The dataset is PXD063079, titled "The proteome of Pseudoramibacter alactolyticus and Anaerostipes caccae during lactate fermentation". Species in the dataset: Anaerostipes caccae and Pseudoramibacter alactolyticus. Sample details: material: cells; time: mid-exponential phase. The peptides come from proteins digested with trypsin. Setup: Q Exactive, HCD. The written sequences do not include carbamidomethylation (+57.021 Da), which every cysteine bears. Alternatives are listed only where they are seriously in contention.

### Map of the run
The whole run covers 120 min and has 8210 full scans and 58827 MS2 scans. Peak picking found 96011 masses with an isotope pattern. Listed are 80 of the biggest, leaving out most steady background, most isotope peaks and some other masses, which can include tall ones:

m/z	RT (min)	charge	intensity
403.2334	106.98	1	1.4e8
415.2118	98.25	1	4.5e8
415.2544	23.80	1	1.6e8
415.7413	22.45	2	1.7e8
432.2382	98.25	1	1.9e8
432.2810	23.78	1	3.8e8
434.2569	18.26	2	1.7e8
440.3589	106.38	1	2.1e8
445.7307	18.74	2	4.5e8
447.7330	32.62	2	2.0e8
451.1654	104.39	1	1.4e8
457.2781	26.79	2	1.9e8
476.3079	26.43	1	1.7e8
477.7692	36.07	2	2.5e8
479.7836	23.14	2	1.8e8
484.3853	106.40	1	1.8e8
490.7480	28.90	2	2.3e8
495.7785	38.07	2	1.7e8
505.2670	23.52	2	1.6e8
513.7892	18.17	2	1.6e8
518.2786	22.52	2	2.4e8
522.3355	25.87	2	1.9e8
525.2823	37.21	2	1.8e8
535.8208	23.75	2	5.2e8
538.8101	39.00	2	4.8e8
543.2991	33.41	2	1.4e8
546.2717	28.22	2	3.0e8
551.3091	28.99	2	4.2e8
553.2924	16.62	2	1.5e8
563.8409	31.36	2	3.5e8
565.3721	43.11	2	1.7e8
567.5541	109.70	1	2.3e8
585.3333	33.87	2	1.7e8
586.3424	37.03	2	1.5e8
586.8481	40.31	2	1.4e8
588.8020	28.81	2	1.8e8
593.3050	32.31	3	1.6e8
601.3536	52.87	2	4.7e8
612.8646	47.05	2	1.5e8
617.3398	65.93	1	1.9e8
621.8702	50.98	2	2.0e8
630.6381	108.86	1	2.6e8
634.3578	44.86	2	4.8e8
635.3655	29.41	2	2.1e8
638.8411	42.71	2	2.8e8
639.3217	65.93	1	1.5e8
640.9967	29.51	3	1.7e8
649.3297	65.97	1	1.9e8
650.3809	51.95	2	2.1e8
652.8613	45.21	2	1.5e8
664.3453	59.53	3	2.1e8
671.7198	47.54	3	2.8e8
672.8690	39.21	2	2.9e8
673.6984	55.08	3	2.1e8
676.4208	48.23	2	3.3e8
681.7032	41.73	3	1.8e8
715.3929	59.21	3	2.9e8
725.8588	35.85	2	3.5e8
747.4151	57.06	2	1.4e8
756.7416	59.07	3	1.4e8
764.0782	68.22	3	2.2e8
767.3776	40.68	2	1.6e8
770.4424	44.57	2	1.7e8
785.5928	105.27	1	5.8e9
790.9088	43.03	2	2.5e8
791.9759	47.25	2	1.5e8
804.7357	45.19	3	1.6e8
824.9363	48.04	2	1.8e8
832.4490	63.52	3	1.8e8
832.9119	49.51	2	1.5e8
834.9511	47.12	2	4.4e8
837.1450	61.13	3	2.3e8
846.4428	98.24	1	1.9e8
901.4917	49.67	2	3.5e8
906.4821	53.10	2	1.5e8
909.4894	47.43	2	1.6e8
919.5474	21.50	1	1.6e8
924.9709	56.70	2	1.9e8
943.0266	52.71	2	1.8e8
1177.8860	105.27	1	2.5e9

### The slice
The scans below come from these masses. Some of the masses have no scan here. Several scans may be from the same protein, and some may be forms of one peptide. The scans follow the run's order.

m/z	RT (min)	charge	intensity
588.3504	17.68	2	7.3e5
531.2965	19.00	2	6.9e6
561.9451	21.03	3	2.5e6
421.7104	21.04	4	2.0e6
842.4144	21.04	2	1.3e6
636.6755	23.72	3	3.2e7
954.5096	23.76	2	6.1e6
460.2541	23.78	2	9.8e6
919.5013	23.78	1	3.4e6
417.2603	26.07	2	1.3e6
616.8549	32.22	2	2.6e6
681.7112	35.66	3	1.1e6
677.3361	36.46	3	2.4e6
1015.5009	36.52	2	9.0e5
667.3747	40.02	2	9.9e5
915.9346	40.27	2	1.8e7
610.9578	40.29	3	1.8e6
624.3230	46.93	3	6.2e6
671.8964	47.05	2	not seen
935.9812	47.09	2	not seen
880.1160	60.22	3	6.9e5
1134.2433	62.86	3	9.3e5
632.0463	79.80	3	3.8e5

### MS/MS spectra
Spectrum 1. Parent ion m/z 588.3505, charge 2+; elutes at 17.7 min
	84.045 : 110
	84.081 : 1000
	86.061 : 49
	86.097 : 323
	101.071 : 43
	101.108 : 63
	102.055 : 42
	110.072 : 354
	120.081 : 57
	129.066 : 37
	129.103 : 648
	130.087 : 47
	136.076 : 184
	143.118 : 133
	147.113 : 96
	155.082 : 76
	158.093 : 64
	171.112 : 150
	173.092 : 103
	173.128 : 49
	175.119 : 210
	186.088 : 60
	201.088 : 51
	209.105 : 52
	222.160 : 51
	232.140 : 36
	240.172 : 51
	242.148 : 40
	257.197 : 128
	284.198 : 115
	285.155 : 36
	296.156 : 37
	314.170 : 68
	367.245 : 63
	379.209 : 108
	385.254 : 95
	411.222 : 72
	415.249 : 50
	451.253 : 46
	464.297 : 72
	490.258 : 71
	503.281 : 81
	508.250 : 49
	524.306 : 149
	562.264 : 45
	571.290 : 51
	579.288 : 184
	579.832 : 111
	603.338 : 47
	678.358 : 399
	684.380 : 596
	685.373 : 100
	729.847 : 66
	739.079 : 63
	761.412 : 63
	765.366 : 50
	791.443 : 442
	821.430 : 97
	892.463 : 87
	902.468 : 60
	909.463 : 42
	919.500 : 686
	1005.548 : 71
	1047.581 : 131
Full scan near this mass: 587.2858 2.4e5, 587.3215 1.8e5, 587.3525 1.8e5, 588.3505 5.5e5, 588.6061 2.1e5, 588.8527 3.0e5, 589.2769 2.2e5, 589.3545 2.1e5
First choice: KKQIVAEFGR
Estimated confidence: firm, 99%
Source protein: Small ribosomal subunit protein uS15 (rpsO, B0M9S5, Anaerostipes caccae)
Explained peaks: 84.08 is imm(K-NH3), 919.50 is y8+, 791.44 is y7+, 678.36 is y6+, 86.10 is imm(L/I), 175.12 is y1+, 579.29 is y5+, 524.31 is y9++, 1047.58 is y9+, 257.20 is b2+, 284.20 is int. IVA, 579.83 is precursor-NH3++, 84.05 is imm(E-H2O), 379.21 is y3+, 385.25 is b3+, 158.09 is y1-NH3+, 367.25 is b3-H2O+, 101.11 is a1+, 902.47 is y8-NH3+, 120.08 is imm(F), 240.17 is b2-NH3+, 508.25 is y4+, 451.25 is y8-H2O++, 562.26 is y5-NH3+, 101.07 is imm(Q), 102.06 is imm(E), 232.14 is y2+

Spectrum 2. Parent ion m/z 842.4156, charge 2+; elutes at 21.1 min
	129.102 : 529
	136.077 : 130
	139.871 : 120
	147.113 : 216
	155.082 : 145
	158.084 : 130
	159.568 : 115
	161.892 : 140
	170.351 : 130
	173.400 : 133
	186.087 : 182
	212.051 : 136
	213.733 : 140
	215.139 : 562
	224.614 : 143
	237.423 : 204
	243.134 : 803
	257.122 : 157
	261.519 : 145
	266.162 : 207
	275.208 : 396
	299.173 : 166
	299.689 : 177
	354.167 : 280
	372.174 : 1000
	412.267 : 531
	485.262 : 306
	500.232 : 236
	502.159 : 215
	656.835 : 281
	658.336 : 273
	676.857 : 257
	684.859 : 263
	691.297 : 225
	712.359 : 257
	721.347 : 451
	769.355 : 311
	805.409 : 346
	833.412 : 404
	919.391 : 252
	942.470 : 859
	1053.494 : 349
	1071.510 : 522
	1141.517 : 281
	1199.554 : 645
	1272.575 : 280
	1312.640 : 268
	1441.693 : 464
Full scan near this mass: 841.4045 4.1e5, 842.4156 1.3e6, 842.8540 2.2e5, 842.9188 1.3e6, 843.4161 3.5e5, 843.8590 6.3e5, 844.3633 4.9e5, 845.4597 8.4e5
First choice: IEELQEHFDMHKK
Estimated confidence: firm, 99%
Source protein: Small ribosomal subunit protein uS15 (rpsO, B0M9S5, Anaerostipes caccae)
Explained peaks: 372.17 is b3+, 942.47 is y7+, 243.13 is b2+, 1199.55 is y9+, 215.14 is a2+, 412.27 is y3+, 129.10 is y1-H2O+, 1071.51 is y8+, 1441.69 is y11+, 721.35 is y11++, 833.41 is precursor-H2O++, 275.21 is y2+, 1053.49 is y8-H2O+, 805.41 is y6+, 769.36 is b12++, 485.26 is b4+, 656.84 is y10++, 1141.52 is b9+, 354.17 is b3-H2O+, 1272.58 is b10+, 658.34 is y5+, 1312.64 is y10+, 500.23 is int. EELQ, 147.11 is y1+, 266.16 is int. HK

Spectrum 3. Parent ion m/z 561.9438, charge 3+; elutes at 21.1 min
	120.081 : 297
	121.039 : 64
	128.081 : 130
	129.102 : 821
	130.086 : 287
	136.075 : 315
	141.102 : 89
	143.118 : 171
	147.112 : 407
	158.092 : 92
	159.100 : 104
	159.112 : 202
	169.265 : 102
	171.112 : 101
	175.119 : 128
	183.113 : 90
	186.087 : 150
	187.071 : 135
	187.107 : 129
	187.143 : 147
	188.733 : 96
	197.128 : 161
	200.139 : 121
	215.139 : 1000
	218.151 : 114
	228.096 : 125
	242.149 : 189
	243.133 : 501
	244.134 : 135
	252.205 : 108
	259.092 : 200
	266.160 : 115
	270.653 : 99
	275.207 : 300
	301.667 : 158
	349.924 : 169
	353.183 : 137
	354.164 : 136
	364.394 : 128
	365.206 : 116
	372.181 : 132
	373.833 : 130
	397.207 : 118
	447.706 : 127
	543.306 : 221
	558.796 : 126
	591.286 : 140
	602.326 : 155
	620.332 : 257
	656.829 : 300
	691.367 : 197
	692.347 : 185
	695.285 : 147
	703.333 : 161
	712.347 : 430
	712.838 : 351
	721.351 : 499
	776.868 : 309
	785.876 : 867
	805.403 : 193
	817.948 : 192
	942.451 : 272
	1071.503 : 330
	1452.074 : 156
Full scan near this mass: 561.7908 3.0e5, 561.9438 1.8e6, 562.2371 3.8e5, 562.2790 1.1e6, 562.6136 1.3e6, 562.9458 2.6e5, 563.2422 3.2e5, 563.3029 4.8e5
The same neutral mass as scan 2, in a different charge state and at about the same time. The peaks in common include that scan's b3+, y1+, y2+, y6+, y7+, y8+, y10++ and y11++.
First choice: IEELQEHFDMHKK
Estimated confidence: firm, 99%
Source protein: Small ribosomal subunit protein uS15 (rpsO, B0M9S5, Anaerostipes caccae)
Explained peaks: 215.14 is a2+, 785.88 is y12++, 129.10 is y1-H2O+, 243.13 is b2+, 721.35 is y11++, 712.35 is y11-H2O++, 147.11 is y1+, 712.84 is y11-NH3++, 1071.50 is y8+, 776.87 is y12-H2O++, 275.21 is y2+, 656.83 is y10++, 120.08 is imm(F), 130.09 is y1-NH3+, 942.45 is y7+, 543.31 is y4+, 259.09 is int. EE, 805.40 is y6+, 242.15 is int. LQ, 591.29 is y9-H2O++, 354.16 is b3-H2O+, 372.18 is b3+, 266.16 is int. HK

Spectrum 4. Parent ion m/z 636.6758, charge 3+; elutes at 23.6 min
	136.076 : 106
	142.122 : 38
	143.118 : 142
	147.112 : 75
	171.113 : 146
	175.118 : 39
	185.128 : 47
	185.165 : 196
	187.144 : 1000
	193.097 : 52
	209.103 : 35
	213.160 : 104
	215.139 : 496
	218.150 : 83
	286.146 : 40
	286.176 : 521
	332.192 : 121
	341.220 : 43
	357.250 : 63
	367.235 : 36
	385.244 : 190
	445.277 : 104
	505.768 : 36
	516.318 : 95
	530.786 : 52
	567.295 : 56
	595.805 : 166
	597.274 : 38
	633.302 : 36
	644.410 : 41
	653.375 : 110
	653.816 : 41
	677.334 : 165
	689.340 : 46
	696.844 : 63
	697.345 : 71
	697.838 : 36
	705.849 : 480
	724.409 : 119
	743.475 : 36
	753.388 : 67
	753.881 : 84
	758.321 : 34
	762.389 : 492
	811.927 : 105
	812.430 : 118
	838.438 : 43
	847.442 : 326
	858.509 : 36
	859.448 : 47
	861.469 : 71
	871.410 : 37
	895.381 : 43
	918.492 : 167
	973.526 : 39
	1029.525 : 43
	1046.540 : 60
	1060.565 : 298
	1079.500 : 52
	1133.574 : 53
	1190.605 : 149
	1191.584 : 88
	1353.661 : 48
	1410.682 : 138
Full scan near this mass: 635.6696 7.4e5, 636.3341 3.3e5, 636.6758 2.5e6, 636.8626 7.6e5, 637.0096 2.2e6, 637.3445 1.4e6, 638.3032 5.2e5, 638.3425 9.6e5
First choice: TIAVIGYGSQGHAHALNAK
Estimated confidence: firm, 99%
Source protein: Ketol-acid reductoisomerase (NADP(+)) (ilvC, B0MCX7, Anaerostipes caccae)
Explained peaks: 187.14 is a2+, 286.18 is b3+, 215.14 is b2+, 762.39 is y15++, 705.85 is y14++, 847.44 is y17++, 185.17 is int. VI-CO, 385.24 is b4+, 918.49 is y9+, 595.81 is y12++, 677.33 is y13++, 1190.61 is y12+, 171.11 is int. AV, 143.12 is int. AV-CO, 1410.68 is y14+, 332.19 is y3+, 724.41 is y7+, 812.43 is y16++ isotope, 653.38 is y6+, 136.08 is imm(Y), 811.93 is y16++, 213.16 is int. VI, 445.28 is y4+, 516.32 is y5+, 753.88 is y15-NH3++, 218.15 is y2+, 147.11 is y1+, 861.47 is y8+, 753.39 is y15-H2O++, 357.25 is a4+, 1046.54 is y10+, 567.30 is y11++, 1133.57 is y11+, 1353.66 is y13+, 185.13 is int. IA, 838.44 is y17-H2O++, 341.22 is int. AVIG, 1029.53 is b11-H2O+, 367.24 is b4-H2O+, 209.10 is int. HA

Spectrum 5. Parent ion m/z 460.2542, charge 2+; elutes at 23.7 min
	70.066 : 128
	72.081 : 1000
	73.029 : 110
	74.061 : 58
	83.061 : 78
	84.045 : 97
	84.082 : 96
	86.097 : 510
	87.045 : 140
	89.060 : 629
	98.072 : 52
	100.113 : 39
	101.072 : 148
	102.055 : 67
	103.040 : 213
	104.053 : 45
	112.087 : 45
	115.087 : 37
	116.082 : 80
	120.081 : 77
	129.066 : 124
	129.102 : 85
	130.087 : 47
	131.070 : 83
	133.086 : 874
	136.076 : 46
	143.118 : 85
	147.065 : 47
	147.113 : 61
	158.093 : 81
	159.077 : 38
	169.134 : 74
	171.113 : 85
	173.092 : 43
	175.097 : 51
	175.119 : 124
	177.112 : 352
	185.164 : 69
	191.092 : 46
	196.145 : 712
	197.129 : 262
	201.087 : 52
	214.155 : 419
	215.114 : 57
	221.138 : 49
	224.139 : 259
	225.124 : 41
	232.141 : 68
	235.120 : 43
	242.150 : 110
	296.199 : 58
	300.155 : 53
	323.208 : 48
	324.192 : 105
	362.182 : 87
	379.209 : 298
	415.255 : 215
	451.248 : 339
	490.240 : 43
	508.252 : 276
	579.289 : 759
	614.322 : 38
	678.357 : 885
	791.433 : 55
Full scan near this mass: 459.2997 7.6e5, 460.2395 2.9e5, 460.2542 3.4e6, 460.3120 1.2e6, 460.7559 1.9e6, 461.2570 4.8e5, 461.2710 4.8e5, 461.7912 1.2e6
Against scan 1, the neutral mass is about 256.19 Da lighter. Recurring here: scan 1's y1+, y2+, y3+, y4+, y5+ and y6+.
First choice: QIVAEFGR
Estimated confidence: firm, 99%
Source protein: Small ribosomal subunit protein uS15 (rpsO, B0M9S5, Anaerostipes caccae)
Explained peaks: 72.08 is imm(V), 678.36 is y6+, 579.29 is y5+, 86.10 is imm(L/I), 214.16 is a2+, 451.25 is precursor-H2O++, 379.21 is y3+, 508.25 is y4+, 224.14 is b2-H2O+, 101.07 is a1+, 175.12 is y1+, 242.15 is b2+, 324.19 is b3-NH3+, 84.05 is imm(E-H2O), 362.18 is y3-NH3+, 143.12 is int. VA-CO, 171.11 is int. VA, 158.09 is y1-NH3+, 120.08 is imm(F), 232.14 is y2+, 102.06 is imm(E), 215.11 is y2-NH3+, 300.16 is int. VAE, 201.09 is int. AE, 323.21 is b3-H2O+, 112.09 is imm(R-NH3), 173.09 is int. AE-CO, 490.24 is y4-H2O+, 225.12 is b2-NH3+

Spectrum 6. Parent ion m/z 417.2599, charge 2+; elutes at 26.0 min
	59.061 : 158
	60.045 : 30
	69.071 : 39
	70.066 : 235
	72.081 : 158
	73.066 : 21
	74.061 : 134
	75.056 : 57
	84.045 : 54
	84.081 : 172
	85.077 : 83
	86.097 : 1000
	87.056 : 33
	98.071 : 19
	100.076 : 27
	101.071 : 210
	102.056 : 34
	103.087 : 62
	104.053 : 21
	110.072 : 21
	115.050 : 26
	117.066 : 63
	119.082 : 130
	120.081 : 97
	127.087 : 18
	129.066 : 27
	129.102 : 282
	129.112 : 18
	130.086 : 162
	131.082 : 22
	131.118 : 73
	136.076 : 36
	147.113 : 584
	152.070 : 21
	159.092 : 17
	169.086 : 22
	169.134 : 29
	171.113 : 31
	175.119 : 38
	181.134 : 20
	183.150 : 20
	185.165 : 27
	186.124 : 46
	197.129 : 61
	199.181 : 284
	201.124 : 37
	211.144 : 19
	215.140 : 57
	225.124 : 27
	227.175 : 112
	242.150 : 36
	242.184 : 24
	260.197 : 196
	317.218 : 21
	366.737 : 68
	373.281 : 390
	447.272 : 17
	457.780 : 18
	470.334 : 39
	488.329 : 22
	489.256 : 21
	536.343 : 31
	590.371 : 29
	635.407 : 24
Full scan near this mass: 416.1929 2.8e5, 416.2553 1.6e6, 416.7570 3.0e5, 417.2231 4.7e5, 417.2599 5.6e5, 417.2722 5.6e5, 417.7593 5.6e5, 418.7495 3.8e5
First choice: TPVYILK
Estimated confidence: good, 95%
Source protein: CDP-Glycerol:Poly(Glycerophosphate) glycerophosphotransferase (ANACAC_00192, B0M990, Anaerostipes caccae)
Explained peaks: 86.10 is imm(L/I), 147.11 is y1+, 373.28 is y3+, 199.18 is int. IL-CO, 129.10 is y1-H2O+, 70.07 is imm(P), 260.20 is y2+, 84.08 is imm(K-NH3), 130.09 is y1-NH3+, 72.08 is imm(V), 74.06 is a1+, 227.18 is int. IL, 366.74 is y6++, 197.13 is int. PV, 136.08 is imm(Y), 171.11 is a2+, 536.34 is y4+, 169.13 is int. PV-CO, 635.41 is y5+, 242.18 is y2-H2O+

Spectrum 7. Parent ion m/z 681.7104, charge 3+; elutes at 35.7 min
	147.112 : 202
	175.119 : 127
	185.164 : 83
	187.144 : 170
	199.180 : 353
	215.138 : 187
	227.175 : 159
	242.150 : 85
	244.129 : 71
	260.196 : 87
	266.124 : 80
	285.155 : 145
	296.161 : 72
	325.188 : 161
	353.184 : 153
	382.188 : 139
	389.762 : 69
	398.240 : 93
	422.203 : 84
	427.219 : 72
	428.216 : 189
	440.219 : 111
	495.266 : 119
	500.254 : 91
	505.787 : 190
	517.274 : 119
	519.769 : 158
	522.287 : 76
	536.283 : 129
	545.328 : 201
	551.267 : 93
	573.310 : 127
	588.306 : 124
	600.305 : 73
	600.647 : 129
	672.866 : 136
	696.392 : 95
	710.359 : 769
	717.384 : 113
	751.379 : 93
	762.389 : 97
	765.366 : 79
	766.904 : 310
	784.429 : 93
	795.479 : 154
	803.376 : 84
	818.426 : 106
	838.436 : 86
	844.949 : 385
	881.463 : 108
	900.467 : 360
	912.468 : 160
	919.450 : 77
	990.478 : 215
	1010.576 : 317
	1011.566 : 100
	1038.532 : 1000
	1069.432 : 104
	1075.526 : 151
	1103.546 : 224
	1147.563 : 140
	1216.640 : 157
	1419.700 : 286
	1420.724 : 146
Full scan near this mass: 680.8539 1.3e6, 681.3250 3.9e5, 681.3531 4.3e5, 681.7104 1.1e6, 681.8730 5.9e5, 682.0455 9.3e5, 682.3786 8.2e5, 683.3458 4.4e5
First choice: IIQGVLPFHPSHSLPSASR
Estimated confidence: firm, 99%
Source protein: CDP-Glycerol:Poly(Glycerophosphate) glycerophosphotransferase (ANACAC_00192, B0M990, Anaerostipes caccae)
Explained peaks: 1038.53 is y10+, 710.36 is y13++, 844.95 is y16++, 900.47 is y17-NH3++, 199.18 is a2+, 766.90 is y14++, 1419.70 is y13+, 227.18 is b2+, 519.77 is y10++, 285.16 is int. QGV, 382.19 is int. PFH, 175.12 is y1+, 588.31 is y11++, 517.27 is y5+, 717.38 is y7+, 398.24 is int. IQGV, 500.25 is y5-NH3+, 242.15 is int. IQ

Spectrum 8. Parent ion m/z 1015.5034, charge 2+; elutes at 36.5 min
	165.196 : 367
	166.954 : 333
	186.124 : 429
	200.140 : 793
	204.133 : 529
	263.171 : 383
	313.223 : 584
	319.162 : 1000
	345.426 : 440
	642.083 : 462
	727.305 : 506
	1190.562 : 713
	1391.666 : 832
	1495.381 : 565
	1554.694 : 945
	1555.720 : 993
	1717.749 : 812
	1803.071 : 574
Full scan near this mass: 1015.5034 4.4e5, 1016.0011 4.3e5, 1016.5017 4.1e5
First choice: AKIYYQEDCNLSLLDGK
Estimated confidence: good, 90%
Source protein: Ketol-acid reductoisomerase (NADP(+)) (ilvC, B0MCX7, Anaerostipes caccae)
Explained peaks: 319.16 is y3+, 1554.69 is y13+, 1391.67 is y12+, 1717.75 is y14+, 200.14 is b2+, 313.22 is b3+, 204.13 is y2+, 186.12 is y2-H2O+

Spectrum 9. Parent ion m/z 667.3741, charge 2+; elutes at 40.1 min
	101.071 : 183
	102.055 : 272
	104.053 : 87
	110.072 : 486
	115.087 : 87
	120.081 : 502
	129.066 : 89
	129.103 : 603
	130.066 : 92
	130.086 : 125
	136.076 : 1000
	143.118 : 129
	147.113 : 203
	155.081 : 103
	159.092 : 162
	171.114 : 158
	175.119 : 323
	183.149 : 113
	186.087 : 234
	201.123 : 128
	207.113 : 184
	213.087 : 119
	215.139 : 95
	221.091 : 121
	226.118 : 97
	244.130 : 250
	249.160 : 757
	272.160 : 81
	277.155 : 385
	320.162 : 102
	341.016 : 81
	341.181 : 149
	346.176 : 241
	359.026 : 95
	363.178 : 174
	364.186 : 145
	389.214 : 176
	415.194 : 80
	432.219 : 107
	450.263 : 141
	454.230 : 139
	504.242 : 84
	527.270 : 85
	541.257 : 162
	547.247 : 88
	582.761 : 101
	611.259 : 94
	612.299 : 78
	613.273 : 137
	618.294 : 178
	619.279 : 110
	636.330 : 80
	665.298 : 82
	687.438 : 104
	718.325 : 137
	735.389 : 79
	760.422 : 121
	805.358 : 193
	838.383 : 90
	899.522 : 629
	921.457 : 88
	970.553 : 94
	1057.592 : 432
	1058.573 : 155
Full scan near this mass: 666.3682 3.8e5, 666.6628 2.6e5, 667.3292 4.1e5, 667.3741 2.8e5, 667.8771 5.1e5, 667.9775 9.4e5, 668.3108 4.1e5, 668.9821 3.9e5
First choice: LYSAPDIQSIVK
Estimated confidence: good, 85%
Source protein: THUMP domain-containing protein (ANACAC_03390, B0MID6, Anaerostipes caccae)
Explained peaks: 136.08 is imm(Y), 249.16 is a2+, 899.52 is y8+, 129.10 is y1-H2O+, 1057.59 is y10+, 277.16 is b2+, 346.18 is b3-H2O+, 147.11 is y1+, 101.07 is imm(Q), 364.19 is b3+, 450.26 is y8++, 454.23 is int. PDIQ, 130.09 is y1-NH3+, 687.44 is y6+, 970.55 is y9+

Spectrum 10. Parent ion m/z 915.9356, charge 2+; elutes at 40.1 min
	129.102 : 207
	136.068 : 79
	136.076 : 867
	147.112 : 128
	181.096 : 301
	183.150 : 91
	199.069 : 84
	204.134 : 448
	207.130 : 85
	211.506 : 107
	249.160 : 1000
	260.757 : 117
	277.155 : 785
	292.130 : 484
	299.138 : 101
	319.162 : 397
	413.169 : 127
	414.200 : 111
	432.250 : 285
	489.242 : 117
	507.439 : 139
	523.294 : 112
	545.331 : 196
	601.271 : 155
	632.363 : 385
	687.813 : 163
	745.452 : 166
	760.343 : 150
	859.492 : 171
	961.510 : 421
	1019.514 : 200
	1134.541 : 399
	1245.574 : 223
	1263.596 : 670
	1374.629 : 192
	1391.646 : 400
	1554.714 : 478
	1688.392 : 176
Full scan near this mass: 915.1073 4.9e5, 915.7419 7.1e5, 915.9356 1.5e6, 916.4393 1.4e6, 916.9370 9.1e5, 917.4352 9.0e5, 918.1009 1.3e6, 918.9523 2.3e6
Against scan 8, this peptide measures about 199.14 Da lighter. Shared peaks include that scan's y2+, y3+, y12+ and y13+.
First choice: IYYQEDCNLSLLDGK
Estimated confidence: firm, 99%
Source protein: Ketol-acid reductoisomerase (NADP(+)) (ilvC, B0MCX7, Anaerostipes caccae)
Explained peaks: 249.16 is a2+, 136.08 is imm(Y), 277.16 is b2+, 1263.60 is y11+, 292.13 is int. YQ, 1554.71 is y13+, 204.13 is y2+, 1391.65 is y12+, 1134.54 is y10+, 319.16 is y3+, 632.36 is y6+, 432.25 is y4+, 1245.57 is y11-H2O+, 129.10 is y1-H2O+, 1019.51 is y9+, 545.33 is y5+, 1374.63 is y12-NH3+, 859.49 is y8+, 745.45 is y7+, 687.81 is y12-NH3++, 147.11 is y1+

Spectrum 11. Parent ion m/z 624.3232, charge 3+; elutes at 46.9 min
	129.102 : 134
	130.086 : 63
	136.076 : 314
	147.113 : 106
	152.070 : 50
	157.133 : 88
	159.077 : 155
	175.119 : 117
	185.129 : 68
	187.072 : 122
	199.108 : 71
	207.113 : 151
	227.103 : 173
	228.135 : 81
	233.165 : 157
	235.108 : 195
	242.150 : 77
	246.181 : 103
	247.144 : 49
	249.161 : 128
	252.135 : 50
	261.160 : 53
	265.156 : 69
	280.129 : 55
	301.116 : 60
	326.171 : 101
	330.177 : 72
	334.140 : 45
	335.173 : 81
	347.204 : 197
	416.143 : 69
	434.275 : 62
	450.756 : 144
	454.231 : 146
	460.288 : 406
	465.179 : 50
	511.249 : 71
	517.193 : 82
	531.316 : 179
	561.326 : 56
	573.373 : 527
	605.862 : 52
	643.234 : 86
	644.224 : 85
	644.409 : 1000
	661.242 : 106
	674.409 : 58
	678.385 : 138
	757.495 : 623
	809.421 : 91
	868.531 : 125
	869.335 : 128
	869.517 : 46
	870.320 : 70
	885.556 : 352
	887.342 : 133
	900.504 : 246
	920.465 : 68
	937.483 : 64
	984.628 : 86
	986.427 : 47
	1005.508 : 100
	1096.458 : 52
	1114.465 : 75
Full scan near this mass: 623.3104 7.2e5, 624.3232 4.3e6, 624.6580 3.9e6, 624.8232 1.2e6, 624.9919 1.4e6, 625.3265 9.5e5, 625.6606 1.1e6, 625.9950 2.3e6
First choice: DANDTGSPEVQIAILTAR
Estimated confidence: firm, 99%
Source protein: Small ribosomal subunit protein uS15 (rpsO, B0M9S5, Anaerostipes caccae)
Explained peaks: 644.41 is y6+, 757.50 is y7+, 573.37 is y5+, 460.29 is y4+, 885.56 is y8+, 347.20 is y3+, 227.10 is int. PE, 159.08 is a2+, 454.23 is int. PEVQ, 887.34 is b9+, 869.34 is b9-H2O+, 868.53 is y8-NH3+, 187.07 is b2+, 175.12 is y1+, 661.24 is b7+, 326.17 is int. PEV, 157.13 is int. IA-CO, 643.23 is b7-H2O+, 984.63 is y9+, 644.22 is b7-NH3+, 517.19 is b5+, 228.14 is int. VQ, 242.15 is int. QI, 1114.47 is b11+, 330.18 is y3-NH3+, 199.11 is int. PE-CO, 870.32 is b9-NH3+, 416.14 is b4+, 185.13 is int. IA, 434.28 is y8-H2O++, 301.12 is b3+, 605.86 is y11++, 1096.46 is b11-H2O+

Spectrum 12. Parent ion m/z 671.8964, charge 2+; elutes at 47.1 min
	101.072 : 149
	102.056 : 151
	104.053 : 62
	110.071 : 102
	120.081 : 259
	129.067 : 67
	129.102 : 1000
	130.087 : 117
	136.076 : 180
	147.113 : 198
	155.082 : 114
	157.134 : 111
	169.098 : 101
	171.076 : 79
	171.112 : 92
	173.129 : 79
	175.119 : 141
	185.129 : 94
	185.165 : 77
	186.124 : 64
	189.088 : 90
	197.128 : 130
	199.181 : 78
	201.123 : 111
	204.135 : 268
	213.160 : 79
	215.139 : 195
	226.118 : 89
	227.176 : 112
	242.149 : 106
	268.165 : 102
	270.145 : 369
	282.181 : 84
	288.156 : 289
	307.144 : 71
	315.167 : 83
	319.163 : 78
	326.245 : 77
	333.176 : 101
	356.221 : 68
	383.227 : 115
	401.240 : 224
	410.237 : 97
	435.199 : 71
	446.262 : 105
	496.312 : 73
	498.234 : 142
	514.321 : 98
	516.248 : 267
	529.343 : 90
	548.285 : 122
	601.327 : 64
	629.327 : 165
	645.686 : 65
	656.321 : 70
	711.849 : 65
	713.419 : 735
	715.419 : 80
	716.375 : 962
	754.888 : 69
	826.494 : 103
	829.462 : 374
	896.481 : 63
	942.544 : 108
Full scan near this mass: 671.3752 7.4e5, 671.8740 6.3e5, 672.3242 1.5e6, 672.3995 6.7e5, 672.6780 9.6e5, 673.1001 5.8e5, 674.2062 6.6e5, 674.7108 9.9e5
First choice: STVLLLPALQCK
Estimated confidence: firm, 99%
Source protein: CDP-Glycerol:Poly(Glycerophosphate) glycerophosphotransferase (ANACAC_00192, B0M990, Anaerostipes caccae)
Explained peaks: 129.10 is y1-H2O+, 716.38 is y6+, 829.46 is y7+, 270.15 is b3-H2O+, 288.16 is b3+, 401.24 is b4+, 147.11 is y1+, 101.07 is imm(Q), 548.29 is y4+, 130.09 is y1-NH3+, 383.23 is b4-H2O+, 942.54 is y8+, 514.32 is b5+, 410.24 is int. PALQ, 189.09 is b2+, 282.18 is int. LPA, 171.08 is b2-H2O+, 326.25 is int. VLL, 496.31 is b5-H2O+, 435.20 is y3+, 307.14 is y2+

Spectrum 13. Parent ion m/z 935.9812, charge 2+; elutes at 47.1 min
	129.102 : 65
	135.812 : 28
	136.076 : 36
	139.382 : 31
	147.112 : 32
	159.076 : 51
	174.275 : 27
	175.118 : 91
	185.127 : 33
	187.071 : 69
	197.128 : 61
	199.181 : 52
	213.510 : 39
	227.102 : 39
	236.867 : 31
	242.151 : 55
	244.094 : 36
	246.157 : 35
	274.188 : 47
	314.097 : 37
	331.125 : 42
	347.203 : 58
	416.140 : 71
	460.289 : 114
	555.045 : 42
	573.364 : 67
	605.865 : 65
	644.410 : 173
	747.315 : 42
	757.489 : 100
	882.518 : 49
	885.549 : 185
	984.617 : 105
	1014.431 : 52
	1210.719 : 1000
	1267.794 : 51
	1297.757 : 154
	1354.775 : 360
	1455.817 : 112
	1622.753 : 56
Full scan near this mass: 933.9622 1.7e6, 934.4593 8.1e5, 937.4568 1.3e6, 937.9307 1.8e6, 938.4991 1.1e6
Same neutral mass as scan 11, at another charge and at about the same time. Recurring here: that scan's y3+, y4+, y5+, y6+, y7+, y8+, y9+ and y11++.
First choice: DANDTGSPEVQIAILTAR
Estimated confidence: firm, 99%
Source protein: Small ribosomal subunit protein uS15 (rpsO, B0M9S5, Anaerostipes caccae)
Explained peaks: 1210.72 is y11+, 1354.78 is y13+, 885.55 is y8+, 644.41 is y6+, 1297.76 is y12+, 460.29 is y4+, 1455.82 is y14+, 984.62 is y9+, 757.49 is y7+, 175.12 is y1+, 416.14 is b4+, 187.07 is b2+, 573.36 is y5+, 605.87 is y11++, 347.20 is y3+, 242.15 is int. QI, 159.08 is a2+, 331.13 is int. NDT, 227.10 is int. PE, 246.16 is y2+, 185.13 is int. IA

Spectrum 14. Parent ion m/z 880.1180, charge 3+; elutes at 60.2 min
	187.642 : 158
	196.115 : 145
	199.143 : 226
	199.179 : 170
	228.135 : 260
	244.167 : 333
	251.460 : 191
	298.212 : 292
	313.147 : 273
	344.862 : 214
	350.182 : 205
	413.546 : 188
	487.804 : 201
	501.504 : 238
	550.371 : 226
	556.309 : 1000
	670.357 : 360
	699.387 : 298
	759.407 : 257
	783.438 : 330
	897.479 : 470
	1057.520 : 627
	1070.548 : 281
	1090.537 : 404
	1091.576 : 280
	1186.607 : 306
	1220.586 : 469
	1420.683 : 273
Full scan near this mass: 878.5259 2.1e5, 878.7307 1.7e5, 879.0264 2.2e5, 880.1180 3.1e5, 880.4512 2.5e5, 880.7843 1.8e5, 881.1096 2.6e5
First choice: LLNEQLYTDLLTYCNLNPQSPK selected as M+1
Estimated confidence: good, 90%
Source protein: CDP-Glycerol:Poly(Glycerophosphate) glycerophosphotransferase (ANACAC_00192, B0M990, Anaerostipes caccae)
Explained peaks: 556.31 is y5+, 1057.52 is y9+, 897.48 is y8+, 1220.59 is y10+, 1090.54 is b9+, 670.36 is y6+, 244.17 is y2+, 783.44 is y7+, 1186.61 is b10-NH3+, 228.14 is int. LN, 199.18 is a2+

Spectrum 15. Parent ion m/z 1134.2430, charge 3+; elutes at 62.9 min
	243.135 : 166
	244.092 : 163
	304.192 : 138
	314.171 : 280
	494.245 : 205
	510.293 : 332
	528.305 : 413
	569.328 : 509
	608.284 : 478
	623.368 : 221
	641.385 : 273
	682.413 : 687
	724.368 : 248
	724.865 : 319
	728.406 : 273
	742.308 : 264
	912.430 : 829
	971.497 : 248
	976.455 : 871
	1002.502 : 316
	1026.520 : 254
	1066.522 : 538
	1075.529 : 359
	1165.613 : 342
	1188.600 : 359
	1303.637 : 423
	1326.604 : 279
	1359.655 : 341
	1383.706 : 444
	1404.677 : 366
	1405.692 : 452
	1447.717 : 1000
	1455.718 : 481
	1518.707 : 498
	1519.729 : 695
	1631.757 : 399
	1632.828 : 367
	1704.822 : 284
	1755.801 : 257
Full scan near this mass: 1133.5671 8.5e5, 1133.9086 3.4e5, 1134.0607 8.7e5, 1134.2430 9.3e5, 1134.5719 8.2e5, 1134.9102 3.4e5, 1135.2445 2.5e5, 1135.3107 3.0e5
First choice: no reliable match

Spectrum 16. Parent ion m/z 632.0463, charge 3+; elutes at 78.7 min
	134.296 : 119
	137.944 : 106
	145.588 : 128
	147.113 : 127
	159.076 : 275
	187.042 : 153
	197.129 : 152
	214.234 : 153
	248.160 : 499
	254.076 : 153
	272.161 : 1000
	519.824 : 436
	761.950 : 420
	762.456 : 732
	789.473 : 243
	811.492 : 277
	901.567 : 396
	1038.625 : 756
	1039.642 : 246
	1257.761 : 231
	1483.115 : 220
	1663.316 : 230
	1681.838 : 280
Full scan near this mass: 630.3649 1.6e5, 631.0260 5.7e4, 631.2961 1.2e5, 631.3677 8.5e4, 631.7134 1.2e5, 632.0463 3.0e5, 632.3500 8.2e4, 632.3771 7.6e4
First choice: no reliable match

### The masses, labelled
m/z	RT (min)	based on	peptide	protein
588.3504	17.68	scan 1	KKQIVAEFGR	rpsO
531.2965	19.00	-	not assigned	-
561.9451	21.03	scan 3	IEELQEHFDMHKK	rpsO
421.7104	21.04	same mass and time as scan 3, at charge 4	IEELQEHFDMHKK	rpsO
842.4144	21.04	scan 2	IEELQEHFDMHKK	rpsO
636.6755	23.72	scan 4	TIAVIGYGSQGHAHALNAK	ilvC
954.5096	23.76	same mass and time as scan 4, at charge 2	TIAVIGYGSQGHAHALNAK	ilvC
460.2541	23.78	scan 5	QIVAEFGR	rpsO
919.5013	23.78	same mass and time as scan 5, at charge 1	QIVAEFGR	rpsO
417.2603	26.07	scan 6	TPVYILK	CDP-Glycerol:Poly(Glycerophosphate) glycerophosphotransferase (B0M990)
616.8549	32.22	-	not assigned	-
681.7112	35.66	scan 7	IIQGVLPFHPSHSLPSASR	CDP-Glycerol:Poly(Glycerophosphate) glycerophosphotransferase (B0M990)
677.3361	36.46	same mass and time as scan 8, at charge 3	AKIYYQEDCNLSLLDGK	ilvC
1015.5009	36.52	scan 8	AKIYYQEDCNLSLLDGK	ilvC
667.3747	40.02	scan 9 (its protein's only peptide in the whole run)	LYSAPDIQSIVK	THUMP domain-containing protein (B0MID6) (rests on one peptide)
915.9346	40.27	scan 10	IYYQEDCNLSLLDGK	ilvC
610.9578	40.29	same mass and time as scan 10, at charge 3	IYYQEDCNLSLLDGK	ilvC
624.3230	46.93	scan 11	DANDTGSPEVQIAILTAR	rpsO
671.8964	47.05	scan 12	STVLLLPALQCK	CDP-Glycerol:Poly(Glycerophosphate) glycerophosphotransferase (B0M990)
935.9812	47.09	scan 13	DANDTGSPEVQIAILTAR	rpsO
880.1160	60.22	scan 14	LLNEQLYTDLLTYCNLNPQSPK selected as M+1	CDP-Glycerol:Poly(Glycerophosphate) glycerophosphotransferase (B0M990)
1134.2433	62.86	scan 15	not assigned	-
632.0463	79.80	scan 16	not assigned	-

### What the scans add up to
- Scans 1, 2, 3, 5, 11 and 13: 4 peptides of Small ribosomal subunit protein uS15 (rpsO, B0M9S5, Anaerostipes caccae). These scans cover residues 7-47 of its 88 residues.
- Scans 4, 8 and 10: 3 peptides of Ketol-acid reductoisomerase (NADP(+)) (ilvC, B0MCX7, Anaerostipes caccae). These scans cover residues 7-42 of its 343 residues.
- Scans 6, 7, 12 and 14: 4 peptides of CDP-Glycerol:Poly(Glycerophosphate) glycerophosphotransferase (ANACAC_00192, B0M990, Anaerostipes caccae). These scans cover residues 205-223, 230-241, 318-324 and 327-348 of its 779 residues.